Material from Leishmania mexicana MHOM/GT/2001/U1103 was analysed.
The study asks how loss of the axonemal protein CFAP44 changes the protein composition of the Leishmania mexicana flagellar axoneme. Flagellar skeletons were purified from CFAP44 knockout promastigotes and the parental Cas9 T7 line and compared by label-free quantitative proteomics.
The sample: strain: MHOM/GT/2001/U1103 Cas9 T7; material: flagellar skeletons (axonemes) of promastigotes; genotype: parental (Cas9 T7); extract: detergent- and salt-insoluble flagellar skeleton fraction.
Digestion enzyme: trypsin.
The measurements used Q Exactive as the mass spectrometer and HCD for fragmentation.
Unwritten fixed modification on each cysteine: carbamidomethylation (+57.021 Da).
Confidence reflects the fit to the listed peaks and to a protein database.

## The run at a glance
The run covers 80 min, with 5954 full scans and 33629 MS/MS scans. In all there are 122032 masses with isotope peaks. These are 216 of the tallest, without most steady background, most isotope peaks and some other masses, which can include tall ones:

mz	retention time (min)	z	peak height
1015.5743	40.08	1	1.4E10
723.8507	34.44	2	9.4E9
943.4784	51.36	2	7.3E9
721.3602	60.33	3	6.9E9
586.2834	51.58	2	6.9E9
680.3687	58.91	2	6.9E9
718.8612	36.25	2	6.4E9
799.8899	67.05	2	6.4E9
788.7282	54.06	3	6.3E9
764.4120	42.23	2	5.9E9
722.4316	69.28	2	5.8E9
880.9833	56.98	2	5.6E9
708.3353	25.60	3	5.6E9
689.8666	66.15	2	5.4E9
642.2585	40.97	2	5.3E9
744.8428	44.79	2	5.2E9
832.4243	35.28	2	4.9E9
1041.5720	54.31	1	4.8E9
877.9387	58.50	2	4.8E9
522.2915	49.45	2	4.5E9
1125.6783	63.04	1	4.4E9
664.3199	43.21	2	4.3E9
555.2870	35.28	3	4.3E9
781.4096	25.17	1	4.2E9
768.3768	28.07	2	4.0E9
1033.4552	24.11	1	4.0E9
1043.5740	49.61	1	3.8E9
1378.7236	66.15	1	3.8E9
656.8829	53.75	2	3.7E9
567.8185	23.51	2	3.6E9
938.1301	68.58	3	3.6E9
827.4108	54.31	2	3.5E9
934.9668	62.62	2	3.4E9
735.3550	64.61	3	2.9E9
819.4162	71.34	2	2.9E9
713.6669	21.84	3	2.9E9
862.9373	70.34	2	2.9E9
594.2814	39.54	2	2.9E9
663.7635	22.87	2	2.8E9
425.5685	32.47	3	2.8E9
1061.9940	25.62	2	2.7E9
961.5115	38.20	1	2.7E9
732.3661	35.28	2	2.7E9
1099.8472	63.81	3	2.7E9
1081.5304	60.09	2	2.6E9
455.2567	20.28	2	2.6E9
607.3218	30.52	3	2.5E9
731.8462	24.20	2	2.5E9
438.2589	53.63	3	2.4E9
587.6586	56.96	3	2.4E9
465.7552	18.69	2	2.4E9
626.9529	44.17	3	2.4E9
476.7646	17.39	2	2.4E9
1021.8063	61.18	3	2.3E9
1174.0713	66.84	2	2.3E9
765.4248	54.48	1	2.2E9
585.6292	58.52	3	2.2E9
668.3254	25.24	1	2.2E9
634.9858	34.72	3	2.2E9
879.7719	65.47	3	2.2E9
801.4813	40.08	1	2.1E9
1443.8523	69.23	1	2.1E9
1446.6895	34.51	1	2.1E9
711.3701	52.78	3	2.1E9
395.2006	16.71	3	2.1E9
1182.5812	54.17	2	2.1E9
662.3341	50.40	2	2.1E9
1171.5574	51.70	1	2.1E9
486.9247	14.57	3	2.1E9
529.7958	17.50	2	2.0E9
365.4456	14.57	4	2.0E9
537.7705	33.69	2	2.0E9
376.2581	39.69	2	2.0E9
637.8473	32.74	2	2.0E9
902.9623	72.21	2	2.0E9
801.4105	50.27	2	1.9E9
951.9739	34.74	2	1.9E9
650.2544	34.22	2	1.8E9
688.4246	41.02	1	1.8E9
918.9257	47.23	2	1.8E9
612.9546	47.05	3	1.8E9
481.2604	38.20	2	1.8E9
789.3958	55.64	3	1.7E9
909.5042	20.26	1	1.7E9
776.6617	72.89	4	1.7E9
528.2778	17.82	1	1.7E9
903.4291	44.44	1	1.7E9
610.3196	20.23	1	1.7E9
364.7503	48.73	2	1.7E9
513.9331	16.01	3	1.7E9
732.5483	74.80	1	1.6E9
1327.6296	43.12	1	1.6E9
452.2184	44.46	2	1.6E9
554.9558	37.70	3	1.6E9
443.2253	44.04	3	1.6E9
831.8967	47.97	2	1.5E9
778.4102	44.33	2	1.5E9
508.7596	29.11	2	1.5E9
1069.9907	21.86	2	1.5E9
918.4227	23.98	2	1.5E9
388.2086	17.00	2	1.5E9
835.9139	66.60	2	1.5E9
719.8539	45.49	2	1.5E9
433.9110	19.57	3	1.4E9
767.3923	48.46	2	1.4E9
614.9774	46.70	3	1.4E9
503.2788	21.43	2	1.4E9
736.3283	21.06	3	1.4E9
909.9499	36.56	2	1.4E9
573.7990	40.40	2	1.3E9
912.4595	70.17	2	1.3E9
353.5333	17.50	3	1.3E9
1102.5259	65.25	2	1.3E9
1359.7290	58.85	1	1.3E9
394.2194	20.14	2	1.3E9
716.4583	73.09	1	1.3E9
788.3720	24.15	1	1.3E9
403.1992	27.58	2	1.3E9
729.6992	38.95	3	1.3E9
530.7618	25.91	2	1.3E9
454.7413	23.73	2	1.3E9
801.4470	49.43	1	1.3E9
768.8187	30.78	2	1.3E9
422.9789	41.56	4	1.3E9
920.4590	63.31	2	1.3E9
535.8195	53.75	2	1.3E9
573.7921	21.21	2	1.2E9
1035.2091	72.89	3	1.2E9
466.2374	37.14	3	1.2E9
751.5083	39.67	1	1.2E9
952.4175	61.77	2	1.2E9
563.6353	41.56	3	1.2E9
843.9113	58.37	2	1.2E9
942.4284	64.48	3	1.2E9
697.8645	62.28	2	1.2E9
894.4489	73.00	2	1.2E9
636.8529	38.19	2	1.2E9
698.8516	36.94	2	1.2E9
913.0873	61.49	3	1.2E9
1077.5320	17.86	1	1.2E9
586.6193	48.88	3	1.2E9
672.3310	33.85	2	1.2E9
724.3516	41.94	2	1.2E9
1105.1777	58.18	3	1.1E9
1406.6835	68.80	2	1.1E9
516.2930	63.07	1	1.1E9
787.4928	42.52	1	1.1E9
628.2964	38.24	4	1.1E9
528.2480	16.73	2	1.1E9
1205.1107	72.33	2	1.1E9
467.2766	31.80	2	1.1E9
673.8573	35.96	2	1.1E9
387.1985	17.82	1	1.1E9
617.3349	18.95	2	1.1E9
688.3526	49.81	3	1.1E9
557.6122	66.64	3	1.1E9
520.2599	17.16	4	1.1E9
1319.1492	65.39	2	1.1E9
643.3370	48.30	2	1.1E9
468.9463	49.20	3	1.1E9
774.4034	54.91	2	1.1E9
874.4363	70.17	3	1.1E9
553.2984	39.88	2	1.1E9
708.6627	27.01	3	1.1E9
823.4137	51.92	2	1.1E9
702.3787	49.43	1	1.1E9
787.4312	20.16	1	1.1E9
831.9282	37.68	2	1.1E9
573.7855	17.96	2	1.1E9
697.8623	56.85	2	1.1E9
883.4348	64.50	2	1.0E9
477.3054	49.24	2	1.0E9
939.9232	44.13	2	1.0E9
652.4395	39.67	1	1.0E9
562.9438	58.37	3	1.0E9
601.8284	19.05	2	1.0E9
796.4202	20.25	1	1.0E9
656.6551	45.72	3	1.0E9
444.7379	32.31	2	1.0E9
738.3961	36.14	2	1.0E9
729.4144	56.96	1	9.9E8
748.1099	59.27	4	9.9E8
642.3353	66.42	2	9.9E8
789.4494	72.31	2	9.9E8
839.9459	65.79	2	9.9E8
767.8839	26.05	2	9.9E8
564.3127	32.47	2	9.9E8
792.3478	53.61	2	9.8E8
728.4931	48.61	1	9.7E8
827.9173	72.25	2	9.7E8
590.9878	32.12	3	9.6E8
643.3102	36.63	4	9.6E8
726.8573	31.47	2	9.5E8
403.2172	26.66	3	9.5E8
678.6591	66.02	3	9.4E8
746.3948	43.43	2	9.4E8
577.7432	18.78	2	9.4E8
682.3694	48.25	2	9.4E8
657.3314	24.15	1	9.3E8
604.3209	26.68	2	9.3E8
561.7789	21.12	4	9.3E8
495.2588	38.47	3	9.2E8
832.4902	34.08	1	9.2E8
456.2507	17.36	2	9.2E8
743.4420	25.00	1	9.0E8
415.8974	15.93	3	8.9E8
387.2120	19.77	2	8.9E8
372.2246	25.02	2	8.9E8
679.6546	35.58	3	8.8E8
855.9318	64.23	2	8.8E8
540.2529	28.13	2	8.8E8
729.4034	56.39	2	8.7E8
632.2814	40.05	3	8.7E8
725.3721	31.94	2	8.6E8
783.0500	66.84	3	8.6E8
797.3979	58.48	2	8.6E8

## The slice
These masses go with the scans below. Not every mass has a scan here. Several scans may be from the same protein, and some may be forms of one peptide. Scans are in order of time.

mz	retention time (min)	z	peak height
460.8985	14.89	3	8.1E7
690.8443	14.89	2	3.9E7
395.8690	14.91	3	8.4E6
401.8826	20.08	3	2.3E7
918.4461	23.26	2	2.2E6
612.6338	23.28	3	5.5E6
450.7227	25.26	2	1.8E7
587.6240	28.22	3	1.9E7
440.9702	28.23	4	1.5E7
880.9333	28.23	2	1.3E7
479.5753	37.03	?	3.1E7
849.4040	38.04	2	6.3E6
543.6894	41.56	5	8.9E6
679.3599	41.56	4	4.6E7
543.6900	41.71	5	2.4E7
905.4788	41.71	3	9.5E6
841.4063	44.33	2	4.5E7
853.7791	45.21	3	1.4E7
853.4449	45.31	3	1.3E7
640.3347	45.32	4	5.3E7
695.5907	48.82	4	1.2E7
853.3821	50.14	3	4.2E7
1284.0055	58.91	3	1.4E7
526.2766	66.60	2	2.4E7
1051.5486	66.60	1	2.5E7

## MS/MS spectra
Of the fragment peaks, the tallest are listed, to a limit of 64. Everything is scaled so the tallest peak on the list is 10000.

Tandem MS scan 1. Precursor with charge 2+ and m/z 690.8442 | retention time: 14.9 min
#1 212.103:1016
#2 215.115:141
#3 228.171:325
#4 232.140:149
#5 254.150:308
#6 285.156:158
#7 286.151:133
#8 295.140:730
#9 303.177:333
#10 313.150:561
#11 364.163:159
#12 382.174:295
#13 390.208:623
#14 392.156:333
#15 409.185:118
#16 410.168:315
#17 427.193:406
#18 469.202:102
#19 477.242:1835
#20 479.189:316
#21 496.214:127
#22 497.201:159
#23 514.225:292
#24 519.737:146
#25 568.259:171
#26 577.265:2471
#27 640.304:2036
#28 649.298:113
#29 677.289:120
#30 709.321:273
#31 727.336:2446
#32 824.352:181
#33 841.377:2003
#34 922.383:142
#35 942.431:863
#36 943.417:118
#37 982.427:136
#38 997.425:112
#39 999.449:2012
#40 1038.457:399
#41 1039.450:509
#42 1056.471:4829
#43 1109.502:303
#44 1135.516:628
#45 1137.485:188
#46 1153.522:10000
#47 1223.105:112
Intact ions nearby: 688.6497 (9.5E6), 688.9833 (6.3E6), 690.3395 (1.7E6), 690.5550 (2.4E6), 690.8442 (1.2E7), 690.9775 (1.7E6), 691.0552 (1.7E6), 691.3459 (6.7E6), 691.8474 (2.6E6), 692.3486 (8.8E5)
Peak labels:
y2+ +GR: 232.140
y3+ +A: 303.177
y4+ +S: 390.208
y5+ +S: 477.242
y6+ +Y: 640.304
y7+ +S: 727.336
y8+ +N: 841.377
y9+ +T: 942.431
y10+ +G: 999.449
y11+ +G: 1056.471
y12+ +P: 1153.522
y12++: 577.265
b2+ +VK: 228.171
y2-NH3+: 215.115
y3-NH3+: 286.151
y7-H2O+: 709.321
y8-NH3+: 824.352
y10-NH3+: 982.427
y11-H2O+: 1038.457
y11-NH3+: 1039.450
y11-H2O++: 519.737
y12-H2O+: 1135.516
y12-H2O++: 568.259
internal PGG: 212.103
internal PGGT: 313.150
internal PGGTN: 427.193
internal PGGTNS: 514.225
Best hit: VKPGGTNSYSSAGR
Match probability: 0.99
From: Cyclophilin (LMXM_16_1200, E9AQT1)

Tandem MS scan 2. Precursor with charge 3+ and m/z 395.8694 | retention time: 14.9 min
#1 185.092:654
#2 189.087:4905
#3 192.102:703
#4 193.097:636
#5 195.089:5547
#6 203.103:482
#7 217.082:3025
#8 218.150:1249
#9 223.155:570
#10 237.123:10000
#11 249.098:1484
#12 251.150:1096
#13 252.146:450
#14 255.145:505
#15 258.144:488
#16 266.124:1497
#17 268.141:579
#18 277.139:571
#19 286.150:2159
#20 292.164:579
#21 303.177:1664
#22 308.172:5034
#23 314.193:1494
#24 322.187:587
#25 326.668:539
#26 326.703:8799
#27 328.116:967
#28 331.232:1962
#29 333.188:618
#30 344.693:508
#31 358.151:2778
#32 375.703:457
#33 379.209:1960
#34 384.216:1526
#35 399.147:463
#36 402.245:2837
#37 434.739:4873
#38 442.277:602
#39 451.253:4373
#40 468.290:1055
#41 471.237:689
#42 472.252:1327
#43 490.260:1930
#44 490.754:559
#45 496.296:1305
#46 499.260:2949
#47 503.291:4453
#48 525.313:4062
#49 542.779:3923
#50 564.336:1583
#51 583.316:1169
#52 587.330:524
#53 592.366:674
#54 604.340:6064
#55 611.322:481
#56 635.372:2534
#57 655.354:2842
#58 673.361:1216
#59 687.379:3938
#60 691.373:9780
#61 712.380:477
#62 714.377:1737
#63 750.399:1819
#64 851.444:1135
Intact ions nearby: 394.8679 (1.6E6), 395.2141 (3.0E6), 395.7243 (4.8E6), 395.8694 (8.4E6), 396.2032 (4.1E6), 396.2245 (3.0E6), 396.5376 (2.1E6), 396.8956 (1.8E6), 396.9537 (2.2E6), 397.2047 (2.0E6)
Peak labels:
y5++: 326.703
y6++ +D: 384.216
y7++ +T: 434.739
y8++ +E: 499.260
y9++ +S: 542.779
b2+ +TS: 189.087
y2-NH3+: 314.193
y3-NH3+: 451.253
y4-NH3+: 564.336
y5-NH3+: 635.372
y6-NH3+: 750.399
y6-NH3++: 375.703
y7-NH3+: 851.444
y8-H2O++: 490.260
y8-NH3++: 490.754
internal ALH: 322.187
Best hit: TSETDALHRR
Match probability: 0.99
From: Uncharacterized protein (LMXM_11_0710, E9ANL6)

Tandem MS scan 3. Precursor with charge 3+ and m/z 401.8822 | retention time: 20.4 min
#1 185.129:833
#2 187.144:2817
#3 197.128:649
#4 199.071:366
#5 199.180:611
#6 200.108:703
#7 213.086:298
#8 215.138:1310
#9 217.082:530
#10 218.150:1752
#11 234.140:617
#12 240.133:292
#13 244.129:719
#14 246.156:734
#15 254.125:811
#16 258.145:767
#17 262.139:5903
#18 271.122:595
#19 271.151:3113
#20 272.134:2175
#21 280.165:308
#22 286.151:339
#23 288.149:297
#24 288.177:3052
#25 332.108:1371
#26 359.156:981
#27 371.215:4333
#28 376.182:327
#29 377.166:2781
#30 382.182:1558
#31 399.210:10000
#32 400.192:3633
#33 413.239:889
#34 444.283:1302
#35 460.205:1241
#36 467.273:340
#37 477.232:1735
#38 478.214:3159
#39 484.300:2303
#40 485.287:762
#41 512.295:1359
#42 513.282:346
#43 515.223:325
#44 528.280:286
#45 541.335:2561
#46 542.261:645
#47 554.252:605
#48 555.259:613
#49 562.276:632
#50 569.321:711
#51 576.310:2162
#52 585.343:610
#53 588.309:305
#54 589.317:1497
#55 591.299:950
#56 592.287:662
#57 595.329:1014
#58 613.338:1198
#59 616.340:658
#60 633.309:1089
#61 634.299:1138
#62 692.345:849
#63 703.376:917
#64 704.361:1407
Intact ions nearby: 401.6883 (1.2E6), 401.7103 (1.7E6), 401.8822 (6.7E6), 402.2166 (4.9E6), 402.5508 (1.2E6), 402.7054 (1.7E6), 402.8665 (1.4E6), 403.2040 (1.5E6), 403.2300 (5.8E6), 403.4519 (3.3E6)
Peak labels: none
Best hit: unassigned

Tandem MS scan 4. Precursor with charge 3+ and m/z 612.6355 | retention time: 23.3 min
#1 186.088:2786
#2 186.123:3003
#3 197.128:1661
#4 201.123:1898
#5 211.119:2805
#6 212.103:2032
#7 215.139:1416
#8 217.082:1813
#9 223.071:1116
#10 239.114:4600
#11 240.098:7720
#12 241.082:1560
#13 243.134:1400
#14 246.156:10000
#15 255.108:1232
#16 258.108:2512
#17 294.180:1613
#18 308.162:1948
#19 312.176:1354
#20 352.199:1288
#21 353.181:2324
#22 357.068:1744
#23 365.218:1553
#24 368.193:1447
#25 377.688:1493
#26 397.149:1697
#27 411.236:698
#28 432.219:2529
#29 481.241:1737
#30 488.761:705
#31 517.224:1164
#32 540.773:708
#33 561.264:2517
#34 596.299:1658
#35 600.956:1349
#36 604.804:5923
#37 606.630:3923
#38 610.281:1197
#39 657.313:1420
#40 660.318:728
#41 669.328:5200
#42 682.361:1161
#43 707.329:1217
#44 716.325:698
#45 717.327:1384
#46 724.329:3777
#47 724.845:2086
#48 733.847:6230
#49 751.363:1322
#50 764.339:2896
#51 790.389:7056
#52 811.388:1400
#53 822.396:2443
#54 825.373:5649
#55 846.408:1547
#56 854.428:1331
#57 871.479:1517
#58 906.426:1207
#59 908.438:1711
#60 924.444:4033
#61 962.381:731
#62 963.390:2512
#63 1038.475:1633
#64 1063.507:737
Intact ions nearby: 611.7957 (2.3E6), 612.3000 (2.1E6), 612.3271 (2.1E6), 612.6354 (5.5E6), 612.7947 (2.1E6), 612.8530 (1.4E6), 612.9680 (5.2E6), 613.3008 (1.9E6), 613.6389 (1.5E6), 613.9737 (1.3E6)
Peak labels:
y3+ +QER: 432.219
y4+ +E: 561.264
y5+ +Y: 724.329
y6+ +T: 825.373
y7+ +V: 924.444
y8++ +R: 540.773
y9++ +Q: 604.804
y10++ +E: 669.328
y11++ +E: 733.847
y12++ +L: 790.389
y13++ +Q: 854.428
y7-H2O+: 906.426
y8-NH3+: 1063.507
y9-NH3++: 596.299
y10-H2O++: 660.318
y11-H2O++: 724.845
b2-H2O+: 239.114
b2-NH3+: 240.098
b3-H2O+: 352.199
b3-NH3+: 353.181
b4-H2O+: 481.241
b5-H2O+: 610.281
b13-H2O++: 822.396
parent-H2O+++: 606.630
internal VT: 201.123
internal LE-CO: 215.139
internal LE: 243.134
internal EQ: 258.108
Best hit: QQLEEQRVTYEQER
Match probability: 0.99
From: Uncharacterized protein (LMXM_11_0710, E9ANL6)

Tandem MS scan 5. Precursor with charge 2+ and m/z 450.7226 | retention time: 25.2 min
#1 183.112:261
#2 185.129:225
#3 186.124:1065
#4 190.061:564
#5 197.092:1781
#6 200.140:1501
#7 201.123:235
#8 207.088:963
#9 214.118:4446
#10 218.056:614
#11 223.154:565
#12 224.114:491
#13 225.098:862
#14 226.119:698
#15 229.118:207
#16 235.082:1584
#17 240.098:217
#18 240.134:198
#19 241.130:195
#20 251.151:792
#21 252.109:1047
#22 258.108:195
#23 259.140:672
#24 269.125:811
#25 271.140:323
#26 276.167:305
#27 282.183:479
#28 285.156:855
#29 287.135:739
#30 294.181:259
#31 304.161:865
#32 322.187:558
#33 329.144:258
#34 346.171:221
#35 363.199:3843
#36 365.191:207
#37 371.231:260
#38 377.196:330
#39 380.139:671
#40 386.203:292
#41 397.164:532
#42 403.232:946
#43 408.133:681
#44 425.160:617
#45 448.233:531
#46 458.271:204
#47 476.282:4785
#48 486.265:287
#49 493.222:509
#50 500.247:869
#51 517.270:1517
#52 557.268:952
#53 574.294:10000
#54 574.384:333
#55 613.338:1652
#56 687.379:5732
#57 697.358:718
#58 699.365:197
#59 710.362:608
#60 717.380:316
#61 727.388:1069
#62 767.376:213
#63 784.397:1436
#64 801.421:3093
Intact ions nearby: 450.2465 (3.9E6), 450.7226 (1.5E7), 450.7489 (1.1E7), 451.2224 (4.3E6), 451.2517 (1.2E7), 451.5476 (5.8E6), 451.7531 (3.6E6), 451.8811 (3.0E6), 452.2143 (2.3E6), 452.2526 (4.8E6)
Peak labels:
y2+ +TR: 276.167
y3+ +S: 363.199
y4+ +L: 476.282
y5+ +H: 613.338
y6+ +N: 727.388
b3+ +(ac)-MNH: 425.160
y2-NH3+: 259.140
y3-NH3+: 346.171
y4-H2O+: 458.271
y6-NH3+: 710.362
b3-NH3+: 408.133
a3+: 397.164
internal NHL: 365.191
Best hit: (ac)-MNHLSTR
Match probability: 0.99
From: Cyclophilin (LMXM_16_1200, E9AQT1)
Likely interfering peptide: VNIGNVER, charge 2, m/z 450.75; its peaks: b2+ 214.118, y2+ 304.161, y3+ 403.232, y4+ 517.270, y5+ 574.294, y6+ 687.379, y7+ 801.421

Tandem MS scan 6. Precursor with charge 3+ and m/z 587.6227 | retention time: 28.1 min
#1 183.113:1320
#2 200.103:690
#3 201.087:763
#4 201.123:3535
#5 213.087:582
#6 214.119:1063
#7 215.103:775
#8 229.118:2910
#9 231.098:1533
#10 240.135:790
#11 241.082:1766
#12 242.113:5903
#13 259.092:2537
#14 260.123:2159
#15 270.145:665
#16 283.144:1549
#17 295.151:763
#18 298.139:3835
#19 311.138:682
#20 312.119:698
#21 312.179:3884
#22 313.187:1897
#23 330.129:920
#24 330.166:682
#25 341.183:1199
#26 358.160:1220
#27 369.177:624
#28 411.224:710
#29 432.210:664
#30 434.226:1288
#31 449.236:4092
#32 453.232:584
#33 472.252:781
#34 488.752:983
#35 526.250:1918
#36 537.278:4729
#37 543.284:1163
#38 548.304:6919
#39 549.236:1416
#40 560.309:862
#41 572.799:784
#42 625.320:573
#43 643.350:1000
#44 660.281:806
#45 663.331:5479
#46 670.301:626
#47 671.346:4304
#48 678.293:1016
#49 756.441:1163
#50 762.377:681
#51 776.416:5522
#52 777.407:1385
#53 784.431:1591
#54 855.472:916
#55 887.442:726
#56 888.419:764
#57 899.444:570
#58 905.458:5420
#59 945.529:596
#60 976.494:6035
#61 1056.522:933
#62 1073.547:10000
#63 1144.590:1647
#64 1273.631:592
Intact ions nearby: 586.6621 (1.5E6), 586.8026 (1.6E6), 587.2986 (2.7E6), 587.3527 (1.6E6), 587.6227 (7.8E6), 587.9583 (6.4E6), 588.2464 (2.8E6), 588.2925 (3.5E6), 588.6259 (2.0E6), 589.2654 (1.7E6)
Peak labels:
y2+ +HR: 312.179
y3+ +H: 449.236
y4+ +V: 548.304
y5+ +D: 663.331
y6+ +L: 776.416
y7+ +E: 905.458
y7++: 453.232
y8+ +A: 976.494
y8++: 488.752
y9+ +P: 1073.547
y9++: 537.278
y10+ +A: 1144.590
y10++: 572.799
y11+ +E: 1273.631
b3+ +SAT: 260.123
y2-NH3+: 295.151
y3-NH3+: 432.210
y7-H2O+: 887.442
y9-NH3+: 1056.522
b3-H2O+: 242.113
b4-H2O+: 341.183
b7-H2O+: 670.301
internal TV-H2O: 183.113
internal EA: 201.087
internal TV: 201.123
internal DV: 215.103
internal VE: 229.118
internal EE-CO: 231.098
internal APA: 240.135
internal EE-H2O: 241.082
internal EE: 259.092
internal EAP: 298.139
internal EEA-H2O: 312.119
internal EEA: 330.129
internal TVE: 330.166
internal VEE: 358.160
internal EAPA: 369.177
internal PAEL: 411.224
internal PAELD: 526.250
internal PAELDV: 625.320
Best hit: SATVEEAPAELDVHHR
Match probability: 0.99
From: Cyclophilin (LMXM_16_1200, E9AQT1)

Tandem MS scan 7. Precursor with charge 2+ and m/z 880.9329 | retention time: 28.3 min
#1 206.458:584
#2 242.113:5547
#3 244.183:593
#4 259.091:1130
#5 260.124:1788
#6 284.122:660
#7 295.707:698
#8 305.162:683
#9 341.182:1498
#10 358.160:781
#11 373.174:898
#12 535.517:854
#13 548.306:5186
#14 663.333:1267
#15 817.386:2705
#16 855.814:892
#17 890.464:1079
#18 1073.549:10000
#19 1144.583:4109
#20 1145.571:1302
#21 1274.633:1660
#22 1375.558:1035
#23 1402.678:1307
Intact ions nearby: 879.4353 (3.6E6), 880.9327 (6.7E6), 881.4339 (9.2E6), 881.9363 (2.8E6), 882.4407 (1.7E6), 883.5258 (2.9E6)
Same neutral mass as scan 6, in a different charge state and at about the same time. Recurring here: scan 6's b3+, y4+, y5+, y9+ and y10+.
Peak labels:
y4+: 548.306
y5+ +D: 663.333
y9+: 1073.549
y10+ +A: 1144.583
y12+ +EE: 1402.678
b3+ +SAT: 260.124
b3-H2O+: 242.113
b4-H2O+: 341.182
internal EE: 259.091
internal VEE: 358.160
Best hit: SATVEEAPAELDVHHR
Match probability: 0.90
From: Cyclophilin (LMXM_16_1200, E9AQT1)

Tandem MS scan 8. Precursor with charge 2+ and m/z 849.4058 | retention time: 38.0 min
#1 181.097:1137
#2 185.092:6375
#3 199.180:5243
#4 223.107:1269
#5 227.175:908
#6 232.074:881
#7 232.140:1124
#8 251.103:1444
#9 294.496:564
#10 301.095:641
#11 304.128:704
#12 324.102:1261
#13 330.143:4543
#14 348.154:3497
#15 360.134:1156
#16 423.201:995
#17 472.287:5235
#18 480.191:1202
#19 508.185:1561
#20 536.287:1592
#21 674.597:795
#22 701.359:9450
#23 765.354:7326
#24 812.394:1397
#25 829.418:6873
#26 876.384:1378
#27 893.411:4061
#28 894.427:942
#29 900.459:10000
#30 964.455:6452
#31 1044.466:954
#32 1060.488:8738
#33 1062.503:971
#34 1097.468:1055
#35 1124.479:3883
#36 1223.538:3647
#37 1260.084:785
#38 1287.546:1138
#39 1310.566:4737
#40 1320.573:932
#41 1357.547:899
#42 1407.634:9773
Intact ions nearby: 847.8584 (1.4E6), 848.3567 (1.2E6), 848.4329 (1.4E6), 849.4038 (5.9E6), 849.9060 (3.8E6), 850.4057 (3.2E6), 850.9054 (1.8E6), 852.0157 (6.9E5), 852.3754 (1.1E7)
Peak labels:
y3+ +TM(ox)R: 423.201
y4+ +I: 536.287
y7+ +GGD: 765.354
y8+ +Q: 893.411
y9+ +A: 964.455
y10+ +C: 1124.479
y11+ +Y: 1287.546
b2+ +II: 227.175
y4-CH4SO+: 472.287
y7-CH4SO+: 701.359
y8-CH4SO+: 829.418
y8-NH3+: 876.384
y9-CH4SO+: 900.459
y10-CH4SO+: 1060.488
y11-CH4SO+: 1223.538
y12-NH3+: 1357.547
y13-CH4SO+: 1407.634
a2+: 199.180
internal PSY-H2O: 330.143
internal PSY: 348.154
internal CAQ: 360.134
internal PSYC: 508.185
Best hit: IIPSYCAQGGDITM(ox)R
Match probability: 0.99
From: Cyclophilin (LMXM_16_1200, E9AQT1)

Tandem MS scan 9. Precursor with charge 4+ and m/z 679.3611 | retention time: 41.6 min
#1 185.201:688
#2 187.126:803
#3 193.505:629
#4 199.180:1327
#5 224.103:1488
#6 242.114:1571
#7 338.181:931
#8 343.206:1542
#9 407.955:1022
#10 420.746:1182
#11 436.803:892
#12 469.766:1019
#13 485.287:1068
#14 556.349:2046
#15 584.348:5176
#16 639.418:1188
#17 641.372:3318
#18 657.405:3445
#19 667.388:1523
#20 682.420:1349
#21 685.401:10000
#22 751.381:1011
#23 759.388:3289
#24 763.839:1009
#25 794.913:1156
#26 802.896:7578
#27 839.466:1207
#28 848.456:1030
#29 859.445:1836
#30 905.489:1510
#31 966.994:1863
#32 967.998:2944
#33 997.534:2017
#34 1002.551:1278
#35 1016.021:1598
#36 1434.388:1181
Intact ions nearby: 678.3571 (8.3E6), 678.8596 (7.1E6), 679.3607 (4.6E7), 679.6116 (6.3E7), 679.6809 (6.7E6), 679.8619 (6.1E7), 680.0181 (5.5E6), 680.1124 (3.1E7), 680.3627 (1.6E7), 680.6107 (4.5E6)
Peak labels:
y3+ +PAR: 343.206
y13++: 759.388
y14++ +S: 802.896
y15++ +L: 859.445
y18++ +GSA: 966.994
b5+: 485.287
b6+ +V: 584.348
b7+ +T: 685.401
b9+ +PG: 839.466
b11+ +SA: 997.534
b7-H2O+: 667.388
a7+: 657.405
internal PGS-H2O: 224.103
internal PGS: 242.114
internal SHI: 338.181
Best hit: RLGGTVTPGSALSGTCYVSHITRPAR
Match probability: 0.90
From: Cyclophilin (LMXM_16_1200, E9AQT1)

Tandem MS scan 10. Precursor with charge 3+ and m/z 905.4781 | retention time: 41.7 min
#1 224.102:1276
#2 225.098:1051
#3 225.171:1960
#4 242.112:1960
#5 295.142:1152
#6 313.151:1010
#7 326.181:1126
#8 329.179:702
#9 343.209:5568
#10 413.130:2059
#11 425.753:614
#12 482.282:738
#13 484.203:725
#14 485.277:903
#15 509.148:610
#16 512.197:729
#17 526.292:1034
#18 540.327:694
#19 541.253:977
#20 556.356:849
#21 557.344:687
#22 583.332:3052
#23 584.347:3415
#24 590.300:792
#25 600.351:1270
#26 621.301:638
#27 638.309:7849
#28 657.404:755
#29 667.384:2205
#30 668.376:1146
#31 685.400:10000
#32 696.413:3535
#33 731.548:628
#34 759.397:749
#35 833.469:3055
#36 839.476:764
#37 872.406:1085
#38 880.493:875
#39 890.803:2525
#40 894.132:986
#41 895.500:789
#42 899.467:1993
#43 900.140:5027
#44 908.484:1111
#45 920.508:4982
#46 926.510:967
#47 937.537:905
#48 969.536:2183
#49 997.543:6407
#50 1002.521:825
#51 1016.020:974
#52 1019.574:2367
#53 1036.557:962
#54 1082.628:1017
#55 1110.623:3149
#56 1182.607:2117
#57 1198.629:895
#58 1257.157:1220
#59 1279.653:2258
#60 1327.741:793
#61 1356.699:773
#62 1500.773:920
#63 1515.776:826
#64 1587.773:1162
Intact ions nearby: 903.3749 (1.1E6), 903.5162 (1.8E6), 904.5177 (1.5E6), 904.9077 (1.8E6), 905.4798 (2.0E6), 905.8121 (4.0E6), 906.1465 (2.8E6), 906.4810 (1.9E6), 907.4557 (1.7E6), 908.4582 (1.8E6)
The same neutral mass as scan 9, in a different charge state and at about the same time. The peaks in common include scan 9's b5+, b6+, b7+, b9+, b11+, y3+ and y13++.
Peak labels:
y3+ +PAR: 343.209
y5+ +TR: 600.351
y7++ +HI: 425.753
y8+ +S: 937.537
y13++: 759.397
y25++: 1279.653
b5+: 485.277
b6+ +V: 584.347
b7+ +T: 685.400
b9+ +PG: 839.476
b10+ +S: 926.510
b11+ +A: 997.543
b12+ +L: 1110.623
b16+: 1515.776
y3-NH3+: 326.181
y4-NH3+: 482.282
y5-NH3+: 583.332
y6-NH3+: 696.413
y7-NH3+: 833.469
y8-NH3+: 920.508
y9-NH3+: 1019.574
y14-NH3+: 1587.773
b7-H2O+: 667.384
b7-NH3+: 668.376
b10-H2O+: 908.484
a6+: 556.356
a7+: 657.404
a12+: 1082.628
parent-H2O+++: 899.467
internal PGS-H2O: 224.102
internal SH: 225.098
internal PGS: 242.112
internal PGSA: 313.151
internal LGGT: 329.179
Best hit: RLGGTVTPGSALSGTCYVSHITRPAR
Match probability: 0.99
From: Cyclophilin (LMXM_16_1200, E9AQT1)

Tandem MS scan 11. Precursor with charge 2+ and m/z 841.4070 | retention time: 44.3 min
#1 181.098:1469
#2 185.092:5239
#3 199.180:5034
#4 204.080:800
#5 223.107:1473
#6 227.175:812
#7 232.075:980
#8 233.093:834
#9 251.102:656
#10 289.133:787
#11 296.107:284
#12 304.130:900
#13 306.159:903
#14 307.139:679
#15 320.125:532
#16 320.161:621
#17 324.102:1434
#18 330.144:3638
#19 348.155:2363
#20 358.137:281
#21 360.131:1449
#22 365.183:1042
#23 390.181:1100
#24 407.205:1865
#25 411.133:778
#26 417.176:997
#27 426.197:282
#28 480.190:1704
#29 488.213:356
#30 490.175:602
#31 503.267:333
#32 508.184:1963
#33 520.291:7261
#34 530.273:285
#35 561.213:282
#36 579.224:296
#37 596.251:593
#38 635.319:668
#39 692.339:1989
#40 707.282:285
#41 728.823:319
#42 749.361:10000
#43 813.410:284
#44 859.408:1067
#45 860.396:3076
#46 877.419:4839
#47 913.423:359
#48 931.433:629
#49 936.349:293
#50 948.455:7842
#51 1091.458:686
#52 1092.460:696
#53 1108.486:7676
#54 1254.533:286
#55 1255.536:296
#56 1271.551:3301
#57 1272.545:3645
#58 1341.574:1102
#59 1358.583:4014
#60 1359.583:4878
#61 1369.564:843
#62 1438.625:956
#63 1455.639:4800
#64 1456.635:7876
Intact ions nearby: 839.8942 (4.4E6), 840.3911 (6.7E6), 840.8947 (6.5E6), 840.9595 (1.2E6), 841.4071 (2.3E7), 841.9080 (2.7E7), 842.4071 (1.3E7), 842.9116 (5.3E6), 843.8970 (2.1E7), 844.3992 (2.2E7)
Against scan 8, this peptide measures about 16.00 Da lighter. Recurring here: that scan's b2+. Moved by the same mass: that scan's y3+ to 407.205, y4+ to 520.291, y7+ to 749.361, y8+ to 877.419, y9+ to 948.455.
Peak labels:
y2+ +MR: 306.159
y3+ +T: 407.205
y4+ +I: 520.291
y5+ +D: 635.319
y6+ +G: 692.339
y7+ +G: 749.361
y8+ +Q: 877.419
y9+ +A: 948.455
y10+ +C: 1108.486
y11+ +Y: 1271.551
y12+ +S: 1358.583
y13+ +P: 1455.639
b2+ +II: 227.175
y2-NH3+: 289.133
y3-NH3+: 390.181
y4-NH3+: 503.267
y8-H2O+: 859.408
y8-NH3+: 860.396
y9-NH3+: 931.433
y10-NH3+: 1091.458
y11-NH3+: 1254.533
a2+: 199.180
internal PS: 185.092
internal CA-CO: 204.080
internal SY-CO: 223.107
internal CA: 232.075
internal TM: 233.093
internal SY: 251.102
internal YC-CO: 296.107
internal YC: 324.102
internal PSY-H2O: 330.144
internal PSY: 348.155
internal QGGD: 358.137
internal CAQ: 360.131
internal SYC: 411.133
internal PSYC: 508.184
internal PSYCA: 579.224
internal PSYCAQ: 707.282
y10-NH3+ isotope: 1092.460
y11-NH3+ isotope: 1255.536
y11+ isotope: 1272.545
y12+ isotope: 1359.583
y13+ isotope: 1456.635
Best hit: IIPSYCAQGGDITMR
Match probability: 0.99
From: Cyclophilin (LMXM_16_1200, E9AQT1)

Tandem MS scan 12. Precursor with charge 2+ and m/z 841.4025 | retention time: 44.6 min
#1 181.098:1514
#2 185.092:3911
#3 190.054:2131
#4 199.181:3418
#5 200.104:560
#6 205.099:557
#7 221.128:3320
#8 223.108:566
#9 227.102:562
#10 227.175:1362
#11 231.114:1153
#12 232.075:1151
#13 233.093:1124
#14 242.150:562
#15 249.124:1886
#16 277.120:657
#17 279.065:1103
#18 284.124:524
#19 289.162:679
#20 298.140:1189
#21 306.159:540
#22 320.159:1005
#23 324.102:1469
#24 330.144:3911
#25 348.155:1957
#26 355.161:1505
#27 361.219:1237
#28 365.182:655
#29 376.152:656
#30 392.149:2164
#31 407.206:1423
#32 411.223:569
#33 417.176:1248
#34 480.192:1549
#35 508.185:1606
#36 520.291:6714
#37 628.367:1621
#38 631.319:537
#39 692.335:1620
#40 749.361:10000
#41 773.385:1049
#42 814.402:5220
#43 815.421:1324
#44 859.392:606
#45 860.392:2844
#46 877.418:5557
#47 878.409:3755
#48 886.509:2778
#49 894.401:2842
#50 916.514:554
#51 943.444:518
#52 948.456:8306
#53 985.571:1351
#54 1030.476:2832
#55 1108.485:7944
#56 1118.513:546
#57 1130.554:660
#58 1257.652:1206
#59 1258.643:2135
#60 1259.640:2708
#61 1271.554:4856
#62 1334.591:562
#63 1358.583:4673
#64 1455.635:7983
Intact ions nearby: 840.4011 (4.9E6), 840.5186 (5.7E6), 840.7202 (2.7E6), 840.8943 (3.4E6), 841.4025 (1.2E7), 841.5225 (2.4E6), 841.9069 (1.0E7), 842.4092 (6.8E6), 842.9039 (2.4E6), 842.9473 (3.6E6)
Same precursor as scan 11 and at about the same time. Recurring here: scan 11's y6+, y7+, y8+, y9+, y10+, y11+, y12+ and y13+.
Peak labels:
y2+ +MR: 306.159
y3+ +T: 407.206
y4+ +I: 520.291
y6+ +GD: 692.335
y7+ +G: 749.361
y8+ +Q: 877.418
y9+ +A: 948.456
y10+ +C: 1108.485
y11+ +Y: 1271.554
y12+ +S: 1358.583
y13+ +P: 1455.635
b2+ +II: 227.175
y8-NH3+: 860.392
a2+: 199.181
internal PS: 185.092
internal AQ: 200.104
internal TM-CO: 205.099
internal CA: 232.075
internal TM: 233.093
internal YC: 324.102
internal PSY-H2O: 330.144
internal PSY: 348.155
internal PSYC: 508.185
Best hit: IIPSYCAQGGDITMR
Match probability: 0.99
From: Cyclophilin (LMXM_16_1200, E9AQT1)

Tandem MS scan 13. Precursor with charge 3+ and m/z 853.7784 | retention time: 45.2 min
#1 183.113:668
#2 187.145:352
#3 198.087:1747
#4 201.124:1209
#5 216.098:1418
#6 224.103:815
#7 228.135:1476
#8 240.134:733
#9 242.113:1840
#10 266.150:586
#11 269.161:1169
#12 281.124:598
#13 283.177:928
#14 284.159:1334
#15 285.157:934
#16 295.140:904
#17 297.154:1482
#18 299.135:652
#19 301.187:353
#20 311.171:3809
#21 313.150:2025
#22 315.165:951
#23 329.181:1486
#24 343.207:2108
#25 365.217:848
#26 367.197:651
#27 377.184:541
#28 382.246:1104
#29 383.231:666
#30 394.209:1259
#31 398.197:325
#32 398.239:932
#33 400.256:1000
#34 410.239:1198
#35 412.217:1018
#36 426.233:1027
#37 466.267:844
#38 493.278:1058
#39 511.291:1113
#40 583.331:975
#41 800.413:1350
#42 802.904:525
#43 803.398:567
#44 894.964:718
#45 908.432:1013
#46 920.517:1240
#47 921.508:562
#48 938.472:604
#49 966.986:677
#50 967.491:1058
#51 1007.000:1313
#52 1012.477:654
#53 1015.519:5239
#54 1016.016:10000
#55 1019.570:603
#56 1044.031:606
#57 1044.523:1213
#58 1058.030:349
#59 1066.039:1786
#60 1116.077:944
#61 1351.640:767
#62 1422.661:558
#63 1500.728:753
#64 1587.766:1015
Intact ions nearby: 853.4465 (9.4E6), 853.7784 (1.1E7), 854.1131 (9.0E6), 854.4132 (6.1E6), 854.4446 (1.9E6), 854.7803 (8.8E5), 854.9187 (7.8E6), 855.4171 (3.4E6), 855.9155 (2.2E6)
Peak labels:
y3+ +PAR: 343.207
y14++: 802.904
y16++ +AL: 894.964
y17++ +S: 938.472
y18++ +G: 966.986
y19++ +P: 1015.519
y20++ +T: 1066.039
b3+ +LGG: 228.135
b4+ +T: 329.181
y5-NH3+: 583.331
y8-NH3+: 920.517
y9-NH3+: 1019.570
y13-NH3+: 1500.728
y14-NH3+: 1587.766
y19-NH3++: 1007.000
b4-H2O+: 311.171
b5-H2O+: 410.239
b6-H2O+: 511.291
a4+: 301.187
internal GGT-H2O: 198.087
internal GGT: 216.098
internal PGS-H2O: 224.103
internal PGS: 242.113
internal PGSA: 313.150
internal GGTV: 315.165
internal PGSAL: 426.233
y18++ isotope: 967.491
y19++ isotope: 1016.016
Best hit: LGGTVTPGSALSGTCYVSHITRPAR at M+1
Match probability: 0.90
From: Cyclophilin (LMXM_16_1200, E9AQT1)

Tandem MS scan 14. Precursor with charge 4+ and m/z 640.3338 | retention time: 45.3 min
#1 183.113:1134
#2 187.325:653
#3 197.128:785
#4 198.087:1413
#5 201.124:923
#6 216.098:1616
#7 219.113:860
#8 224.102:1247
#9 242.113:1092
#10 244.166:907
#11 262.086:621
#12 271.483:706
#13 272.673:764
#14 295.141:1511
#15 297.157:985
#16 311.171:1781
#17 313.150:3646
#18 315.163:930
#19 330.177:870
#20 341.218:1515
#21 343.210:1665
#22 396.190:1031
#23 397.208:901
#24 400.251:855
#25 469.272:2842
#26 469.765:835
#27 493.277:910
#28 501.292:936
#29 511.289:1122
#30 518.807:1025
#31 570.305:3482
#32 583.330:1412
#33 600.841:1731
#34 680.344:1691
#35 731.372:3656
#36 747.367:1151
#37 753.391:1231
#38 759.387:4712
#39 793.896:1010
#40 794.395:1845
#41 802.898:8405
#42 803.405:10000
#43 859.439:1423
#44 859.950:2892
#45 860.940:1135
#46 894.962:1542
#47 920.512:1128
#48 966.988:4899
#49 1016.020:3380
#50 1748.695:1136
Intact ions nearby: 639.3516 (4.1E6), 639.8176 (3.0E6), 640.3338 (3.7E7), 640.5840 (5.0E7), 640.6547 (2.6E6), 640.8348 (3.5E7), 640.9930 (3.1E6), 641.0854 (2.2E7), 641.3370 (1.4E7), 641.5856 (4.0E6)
Relative to scan 9, this peptide measures about 156.11 Da lighter. Recurring here: that scan's y3+, y13++, y14++, y15++ and y18++.
Peak labels:
y3+ +PAR: 343.210
y8++: 469.272
y9++ +V: 518.807
y11++ +CY: 680.344
y13++ +GT: 759.387
y14++ +S: 802.898
y15++ +L: 859.439
y16++ +A: 894.962
y18++ +GS: 966.988
y5-NH3+: 583.330
y8-NH3+: 920.512
y14-H2O++: 793.896
y14-NH3++: 794.395
b4-H2O+: 311.171
b6-H2O+: 511.289
internal GGT-H2O: 198.087
internal GGT: 216.098
internal PGS-H2O: 224.102
internal PGS: 242.113
internal PGSA: 313.150
y14++ isotope: 803.405
Best hit: LGGTVTPGSALSGTCYVSHITRPAR
Match probability: 0.90
From: Cyclophilin (LMXM_16_1200, E9AQT1)

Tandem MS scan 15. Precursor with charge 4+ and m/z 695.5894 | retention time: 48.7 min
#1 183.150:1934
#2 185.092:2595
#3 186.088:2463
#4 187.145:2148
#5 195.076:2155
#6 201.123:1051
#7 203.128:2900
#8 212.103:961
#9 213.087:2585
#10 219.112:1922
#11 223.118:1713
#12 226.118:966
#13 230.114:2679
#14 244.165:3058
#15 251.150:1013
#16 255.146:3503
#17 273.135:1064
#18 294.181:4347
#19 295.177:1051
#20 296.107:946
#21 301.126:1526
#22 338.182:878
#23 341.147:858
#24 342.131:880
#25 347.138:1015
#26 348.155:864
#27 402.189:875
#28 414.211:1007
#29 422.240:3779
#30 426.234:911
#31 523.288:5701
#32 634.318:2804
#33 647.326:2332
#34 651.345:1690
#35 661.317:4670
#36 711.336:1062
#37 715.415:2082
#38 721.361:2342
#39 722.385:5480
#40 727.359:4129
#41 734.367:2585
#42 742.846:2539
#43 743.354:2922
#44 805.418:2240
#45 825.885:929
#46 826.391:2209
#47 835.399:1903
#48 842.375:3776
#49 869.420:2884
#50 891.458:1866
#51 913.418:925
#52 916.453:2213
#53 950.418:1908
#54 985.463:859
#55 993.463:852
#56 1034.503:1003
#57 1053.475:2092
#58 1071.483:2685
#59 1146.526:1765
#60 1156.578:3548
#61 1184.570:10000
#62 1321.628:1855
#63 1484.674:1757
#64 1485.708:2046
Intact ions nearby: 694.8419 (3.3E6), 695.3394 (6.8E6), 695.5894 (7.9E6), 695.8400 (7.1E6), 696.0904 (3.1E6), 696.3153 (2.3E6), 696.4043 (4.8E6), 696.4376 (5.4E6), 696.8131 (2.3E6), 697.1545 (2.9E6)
Peak labels: none
Best hit: no peptide assigned

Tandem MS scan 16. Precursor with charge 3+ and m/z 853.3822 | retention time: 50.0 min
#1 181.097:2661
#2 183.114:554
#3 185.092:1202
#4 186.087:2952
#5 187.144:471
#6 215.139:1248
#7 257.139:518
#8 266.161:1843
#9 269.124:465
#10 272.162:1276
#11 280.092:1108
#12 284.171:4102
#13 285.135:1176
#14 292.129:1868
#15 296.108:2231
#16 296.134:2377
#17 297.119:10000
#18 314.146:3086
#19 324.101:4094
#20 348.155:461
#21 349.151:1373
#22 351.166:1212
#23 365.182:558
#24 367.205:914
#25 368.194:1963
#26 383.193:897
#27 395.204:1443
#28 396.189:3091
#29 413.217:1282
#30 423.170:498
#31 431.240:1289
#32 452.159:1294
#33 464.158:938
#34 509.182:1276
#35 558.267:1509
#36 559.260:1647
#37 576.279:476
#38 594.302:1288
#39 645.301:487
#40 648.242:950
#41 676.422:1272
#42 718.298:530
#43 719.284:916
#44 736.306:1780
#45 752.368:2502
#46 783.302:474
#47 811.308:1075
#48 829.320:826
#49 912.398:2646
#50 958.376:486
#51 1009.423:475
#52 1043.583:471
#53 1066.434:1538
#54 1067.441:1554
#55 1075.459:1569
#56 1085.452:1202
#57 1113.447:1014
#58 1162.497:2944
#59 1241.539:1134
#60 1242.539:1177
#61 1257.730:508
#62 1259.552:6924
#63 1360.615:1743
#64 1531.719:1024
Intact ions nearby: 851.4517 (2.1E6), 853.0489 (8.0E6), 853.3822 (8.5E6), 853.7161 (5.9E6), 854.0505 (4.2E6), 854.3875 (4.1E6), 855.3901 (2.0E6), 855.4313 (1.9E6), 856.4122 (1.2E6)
Peak labels:
y2+ +HK: 284.171
y3+ +F: 431.240
y4+ +Y: 594.302
y6+ +GT: 752.368
y7+ +C: 912.398
y8+ +Y: 1075.459
y9+ +S: 1162.497
y10+ +P: 1259.552
y11+ +T: 1360.615
b2+ +QG: 186.087
b3+ +Q: 314.146
b4+ +V: 413.217
b5+ +Y: 576.279
b6+ +C: 736.306
y2-H2O+: 266.161
y10-H2O+: 1241.539
y10-NH3+: 1242.539
b3-H2O+: 296.134
b3-NH3+: 297.119
b4-H2O+: 395.204
b4-NH3+: 396.189
b5-H2O+: 558.267
b6-H2O+: 718.298
b6-NH3+: 719.284
b8-H2O+: 1009.423
b9-H2O+: 1066.434
internal PS: 185.092
internal LT-CO: 187.144
internal LT: 215.139
internal FH-CO: 257.139
internal GLT: 272.162
internal FH: 285.135
internal YQ: 292.129
internal YC-CO: 296.108
internal YC: 324.101
internal PSY: 348.155
internal YQG: 349.151
internal VYC: 423.170
internal CYQ: 452.159
internal CYQG: 509.182
b9-H2O+ isotope: 1067.441
Best hit: QGQVYCYQGLTPSYCGTYFHK at M+1
Match probability: 0.99
From: Cyclophilin (LMXM_16_1200, E9AQT1)

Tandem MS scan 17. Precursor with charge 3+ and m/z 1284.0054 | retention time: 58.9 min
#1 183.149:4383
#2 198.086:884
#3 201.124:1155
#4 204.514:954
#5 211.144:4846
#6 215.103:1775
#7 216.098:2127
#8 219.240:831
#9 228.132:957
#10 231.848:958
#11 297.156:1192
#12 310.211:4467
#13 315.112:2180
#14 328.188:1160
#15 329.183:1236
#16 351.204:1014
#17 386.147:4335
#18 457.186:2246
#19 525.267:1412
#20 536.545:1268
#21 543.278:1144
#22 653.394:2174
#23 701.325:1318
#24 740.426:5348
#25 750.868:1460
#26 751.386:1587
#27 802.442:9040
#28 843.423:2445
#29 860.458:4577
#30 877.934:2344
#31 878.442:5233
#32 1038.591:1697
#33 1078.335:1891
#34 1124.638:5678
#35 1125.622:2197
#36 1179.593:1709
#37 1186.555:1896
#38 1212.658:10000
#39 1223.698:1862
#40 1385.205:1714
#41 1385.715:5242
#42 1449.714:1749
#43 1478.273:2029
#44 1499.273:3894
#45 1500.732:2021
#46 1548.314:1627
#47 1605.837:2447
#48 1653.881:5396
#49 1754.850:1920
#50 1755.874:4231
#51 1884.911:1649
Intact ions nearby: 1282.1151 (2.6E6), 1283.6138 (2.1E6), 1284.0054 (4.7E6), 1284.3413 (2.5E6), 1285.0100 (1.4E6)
Peak labels:
y6+: 653.394
y7+ +S: 740.426
y11+: 1124.638
y12+ +V: 1223.698
b10+: 1186.555
b13++ +GTG: 701.325
b14+ +V: 1500.732
b14++: 750.868
b17+ +IAA: 1755.874
b17++: 878.442
internal GTG-H2O: 198.086
internal GTG: 216.098
internal PAQ: 297.156
internal PCG: 315.112
internal AAVS: 329.183
internal PCGA: 386.147
internal PCGAA: 457.186
Best hit: EQLQHHQVADGTGVIAALSPCGAAAAAVSPSISPAQPLK at M+2
Match probability: 0.60
Alternative assignments: something else - 0.40
From: Cyclophilin (LMXM_16_1200, E9AQT1), if the peptide is right

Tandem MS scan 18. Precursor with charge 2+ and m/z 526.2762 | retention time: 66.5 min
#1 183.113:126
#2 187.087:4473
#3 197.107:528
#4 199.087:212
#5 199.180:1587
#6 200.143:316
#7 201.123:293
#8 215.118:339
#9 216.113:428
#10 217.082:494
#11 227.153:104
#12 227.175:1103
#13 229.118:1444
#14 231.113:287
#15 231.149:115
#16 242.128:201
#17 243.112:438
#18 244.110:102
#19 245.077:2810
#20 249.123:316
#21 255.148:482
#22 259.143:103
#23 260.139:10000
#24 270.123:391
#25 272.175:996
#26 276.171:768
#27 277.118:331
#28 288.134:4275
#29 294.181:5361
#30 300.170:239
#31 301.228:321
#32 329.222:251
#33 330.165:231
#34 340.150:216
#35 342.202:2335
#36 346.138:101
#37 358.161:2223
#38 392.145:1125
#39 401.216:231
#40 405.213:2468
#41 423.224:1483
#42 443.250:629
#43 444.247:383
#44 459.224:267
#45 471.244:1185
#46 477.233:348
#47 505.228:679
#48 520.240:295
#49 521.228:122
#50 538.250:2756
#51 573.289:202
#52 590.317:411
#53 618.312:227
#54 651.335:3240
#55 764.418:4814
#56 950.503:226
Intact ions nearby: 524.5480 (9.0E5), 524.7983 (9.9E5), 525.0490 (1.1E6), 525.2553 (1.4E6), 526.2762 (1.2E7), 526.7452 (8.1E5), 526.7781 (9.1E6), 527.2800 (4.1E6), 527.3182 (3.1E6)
Peak labels:
y2+ +FK: 294.181
y3+ +E: 423.224
y4+ +D: 538.250
y5+ +L: 651.335
y6+ +L: 764.418
y7+ +W: 950.503
b2+ +TW: 288.134
b3+ +L: 401.216
y2-H2O+: 276.171
y3-H2O+: 405.213
y4-H2O+: 520.240
y4-NH3+: 521.228
b2-H2O+: 270.123
a2+: 260.139
internal LL-CO: 199.180
internal LD-CO: 201.123
internal DE-CO: 217.082
internal LL: 227.175
internal LD: 229.118
internal DE: 245.077
internal EF-CO: 249.123
internal WL-CO: 272.175
internal EF: 277.118
internal WL: 300.170
internal LDE-H2O: 340.150
internal LLD: 342.202
internal LDE: 358.161
internal DEF: 392.145
internal LLDE: 471.244
internal LDEF: 505.228
Best hit: TWLLDEFK
Match probability: 0.99
From: Cyclophilin (LMXM_16_1200, E9AQT1)

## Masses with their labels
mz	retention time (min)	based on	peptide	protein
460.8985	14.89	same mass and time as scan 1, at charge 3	VKPGGTNSYSSAGR	Cyclophilin (E9AQT1)
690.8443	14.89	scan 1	VKPGGTNSYSSAGR	Cyclophilin (E9AQT1)
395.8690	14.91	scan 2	TSETDALHRR	Uncharacterized protein (E9ANL6)
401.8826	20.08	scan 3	no label	-
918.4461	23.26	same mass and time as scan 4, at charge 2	QQLEEQRVTYEQER	Uncharacterized protein (E9ANL6)
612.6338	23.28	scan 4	QQLEEQRVTYEQER	Uncharacterized protein (E9ANL6)
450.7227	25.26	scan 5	(ac)-MNHLSTR	Cyclophilin (E9AQT1)
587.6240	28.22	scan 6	SATVEEAPAELDVHHR	Cyclophilin (E9AQT1)
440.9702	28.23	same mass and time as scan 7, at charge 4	SATVEEAPAELDVHHR	Cyclophilin (E9AQT1)
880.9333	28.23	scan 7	SATVEEAPAELDVHHR	Cyclophilin (E9AQT1)
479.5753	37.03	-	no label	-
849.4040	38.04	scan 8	IIPSYCAQGGDITM(ox)R	Cyclophilin (E9AQT1)
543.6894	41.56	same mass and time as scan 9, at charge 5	RLGGTVTPGSALSGTCYVSHITRPAR	Cyclophilin (E9AQT1)
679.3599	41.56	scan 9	RLGGTVTPGSALSGTCYVSHITRPAR	Cyclophilin (E9AQT1)
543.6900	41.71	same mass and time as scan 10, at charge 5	RLGGTVTPGSALSGTCYVSHITRPAR	Cyclophilin (E9AQT1)
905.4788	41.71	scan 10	RLGGTVTPGSALSGTCYVSHITRPAR	Cyclophilin (E9AQT1)
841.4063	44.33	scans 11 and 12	IIPSYCAQGGDITMR	Cyclophilin (E9AQT1)
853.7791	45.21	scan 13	LGGTVTPGSALSGTCYVSHITRPAR at M+1	Cyclophilin (E9AQT1)
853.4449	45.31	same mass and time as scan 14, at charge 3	LGGTVTPGSALSGTCYVSHITRPAR	Cyclophilin (E9AQT1)
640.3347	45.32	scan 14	LGGTVTPGSALSGTCYVSHITRPAR	Cyclophilin (E9AQT1)
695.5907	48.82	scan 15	no label	-
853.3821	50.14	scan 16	QGQVYCYQGLTPSYCGTYFHK at M+1	Cyclophilin (E9AQT1)
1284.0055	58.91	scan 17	EQLQHHQVADGTGVIAALSPCGAAAAAVSPSISPAQPLK at M+2 (uncertain)	Cyclophilin (E9AQT1), if the peptide is right
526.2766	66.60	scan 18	TWLLDEFK	Cyclophilin (E9AQT1)
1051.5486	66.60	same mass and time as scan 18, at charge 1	TWLLDEFK	Cyclophilin (E9AQT1)

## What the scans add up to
- Scans 1, 5, 6, 7, 8, 9, 10, 11, 12, 13, 14, 16 and 18: 8 peptides of Cyclophilin (LMXM_16_1200, E9AQT1). These scans cover residues 1-33, 108-165 and 282-297 of its 361 residues. Scan 17 may belong here too.
- Scans 2 and 4: 2 peptides of Uncharacterized protein (LMXM_11_0710, E9ANL6). These scans cover residues 260-273 and 277-286 of its 470 residues.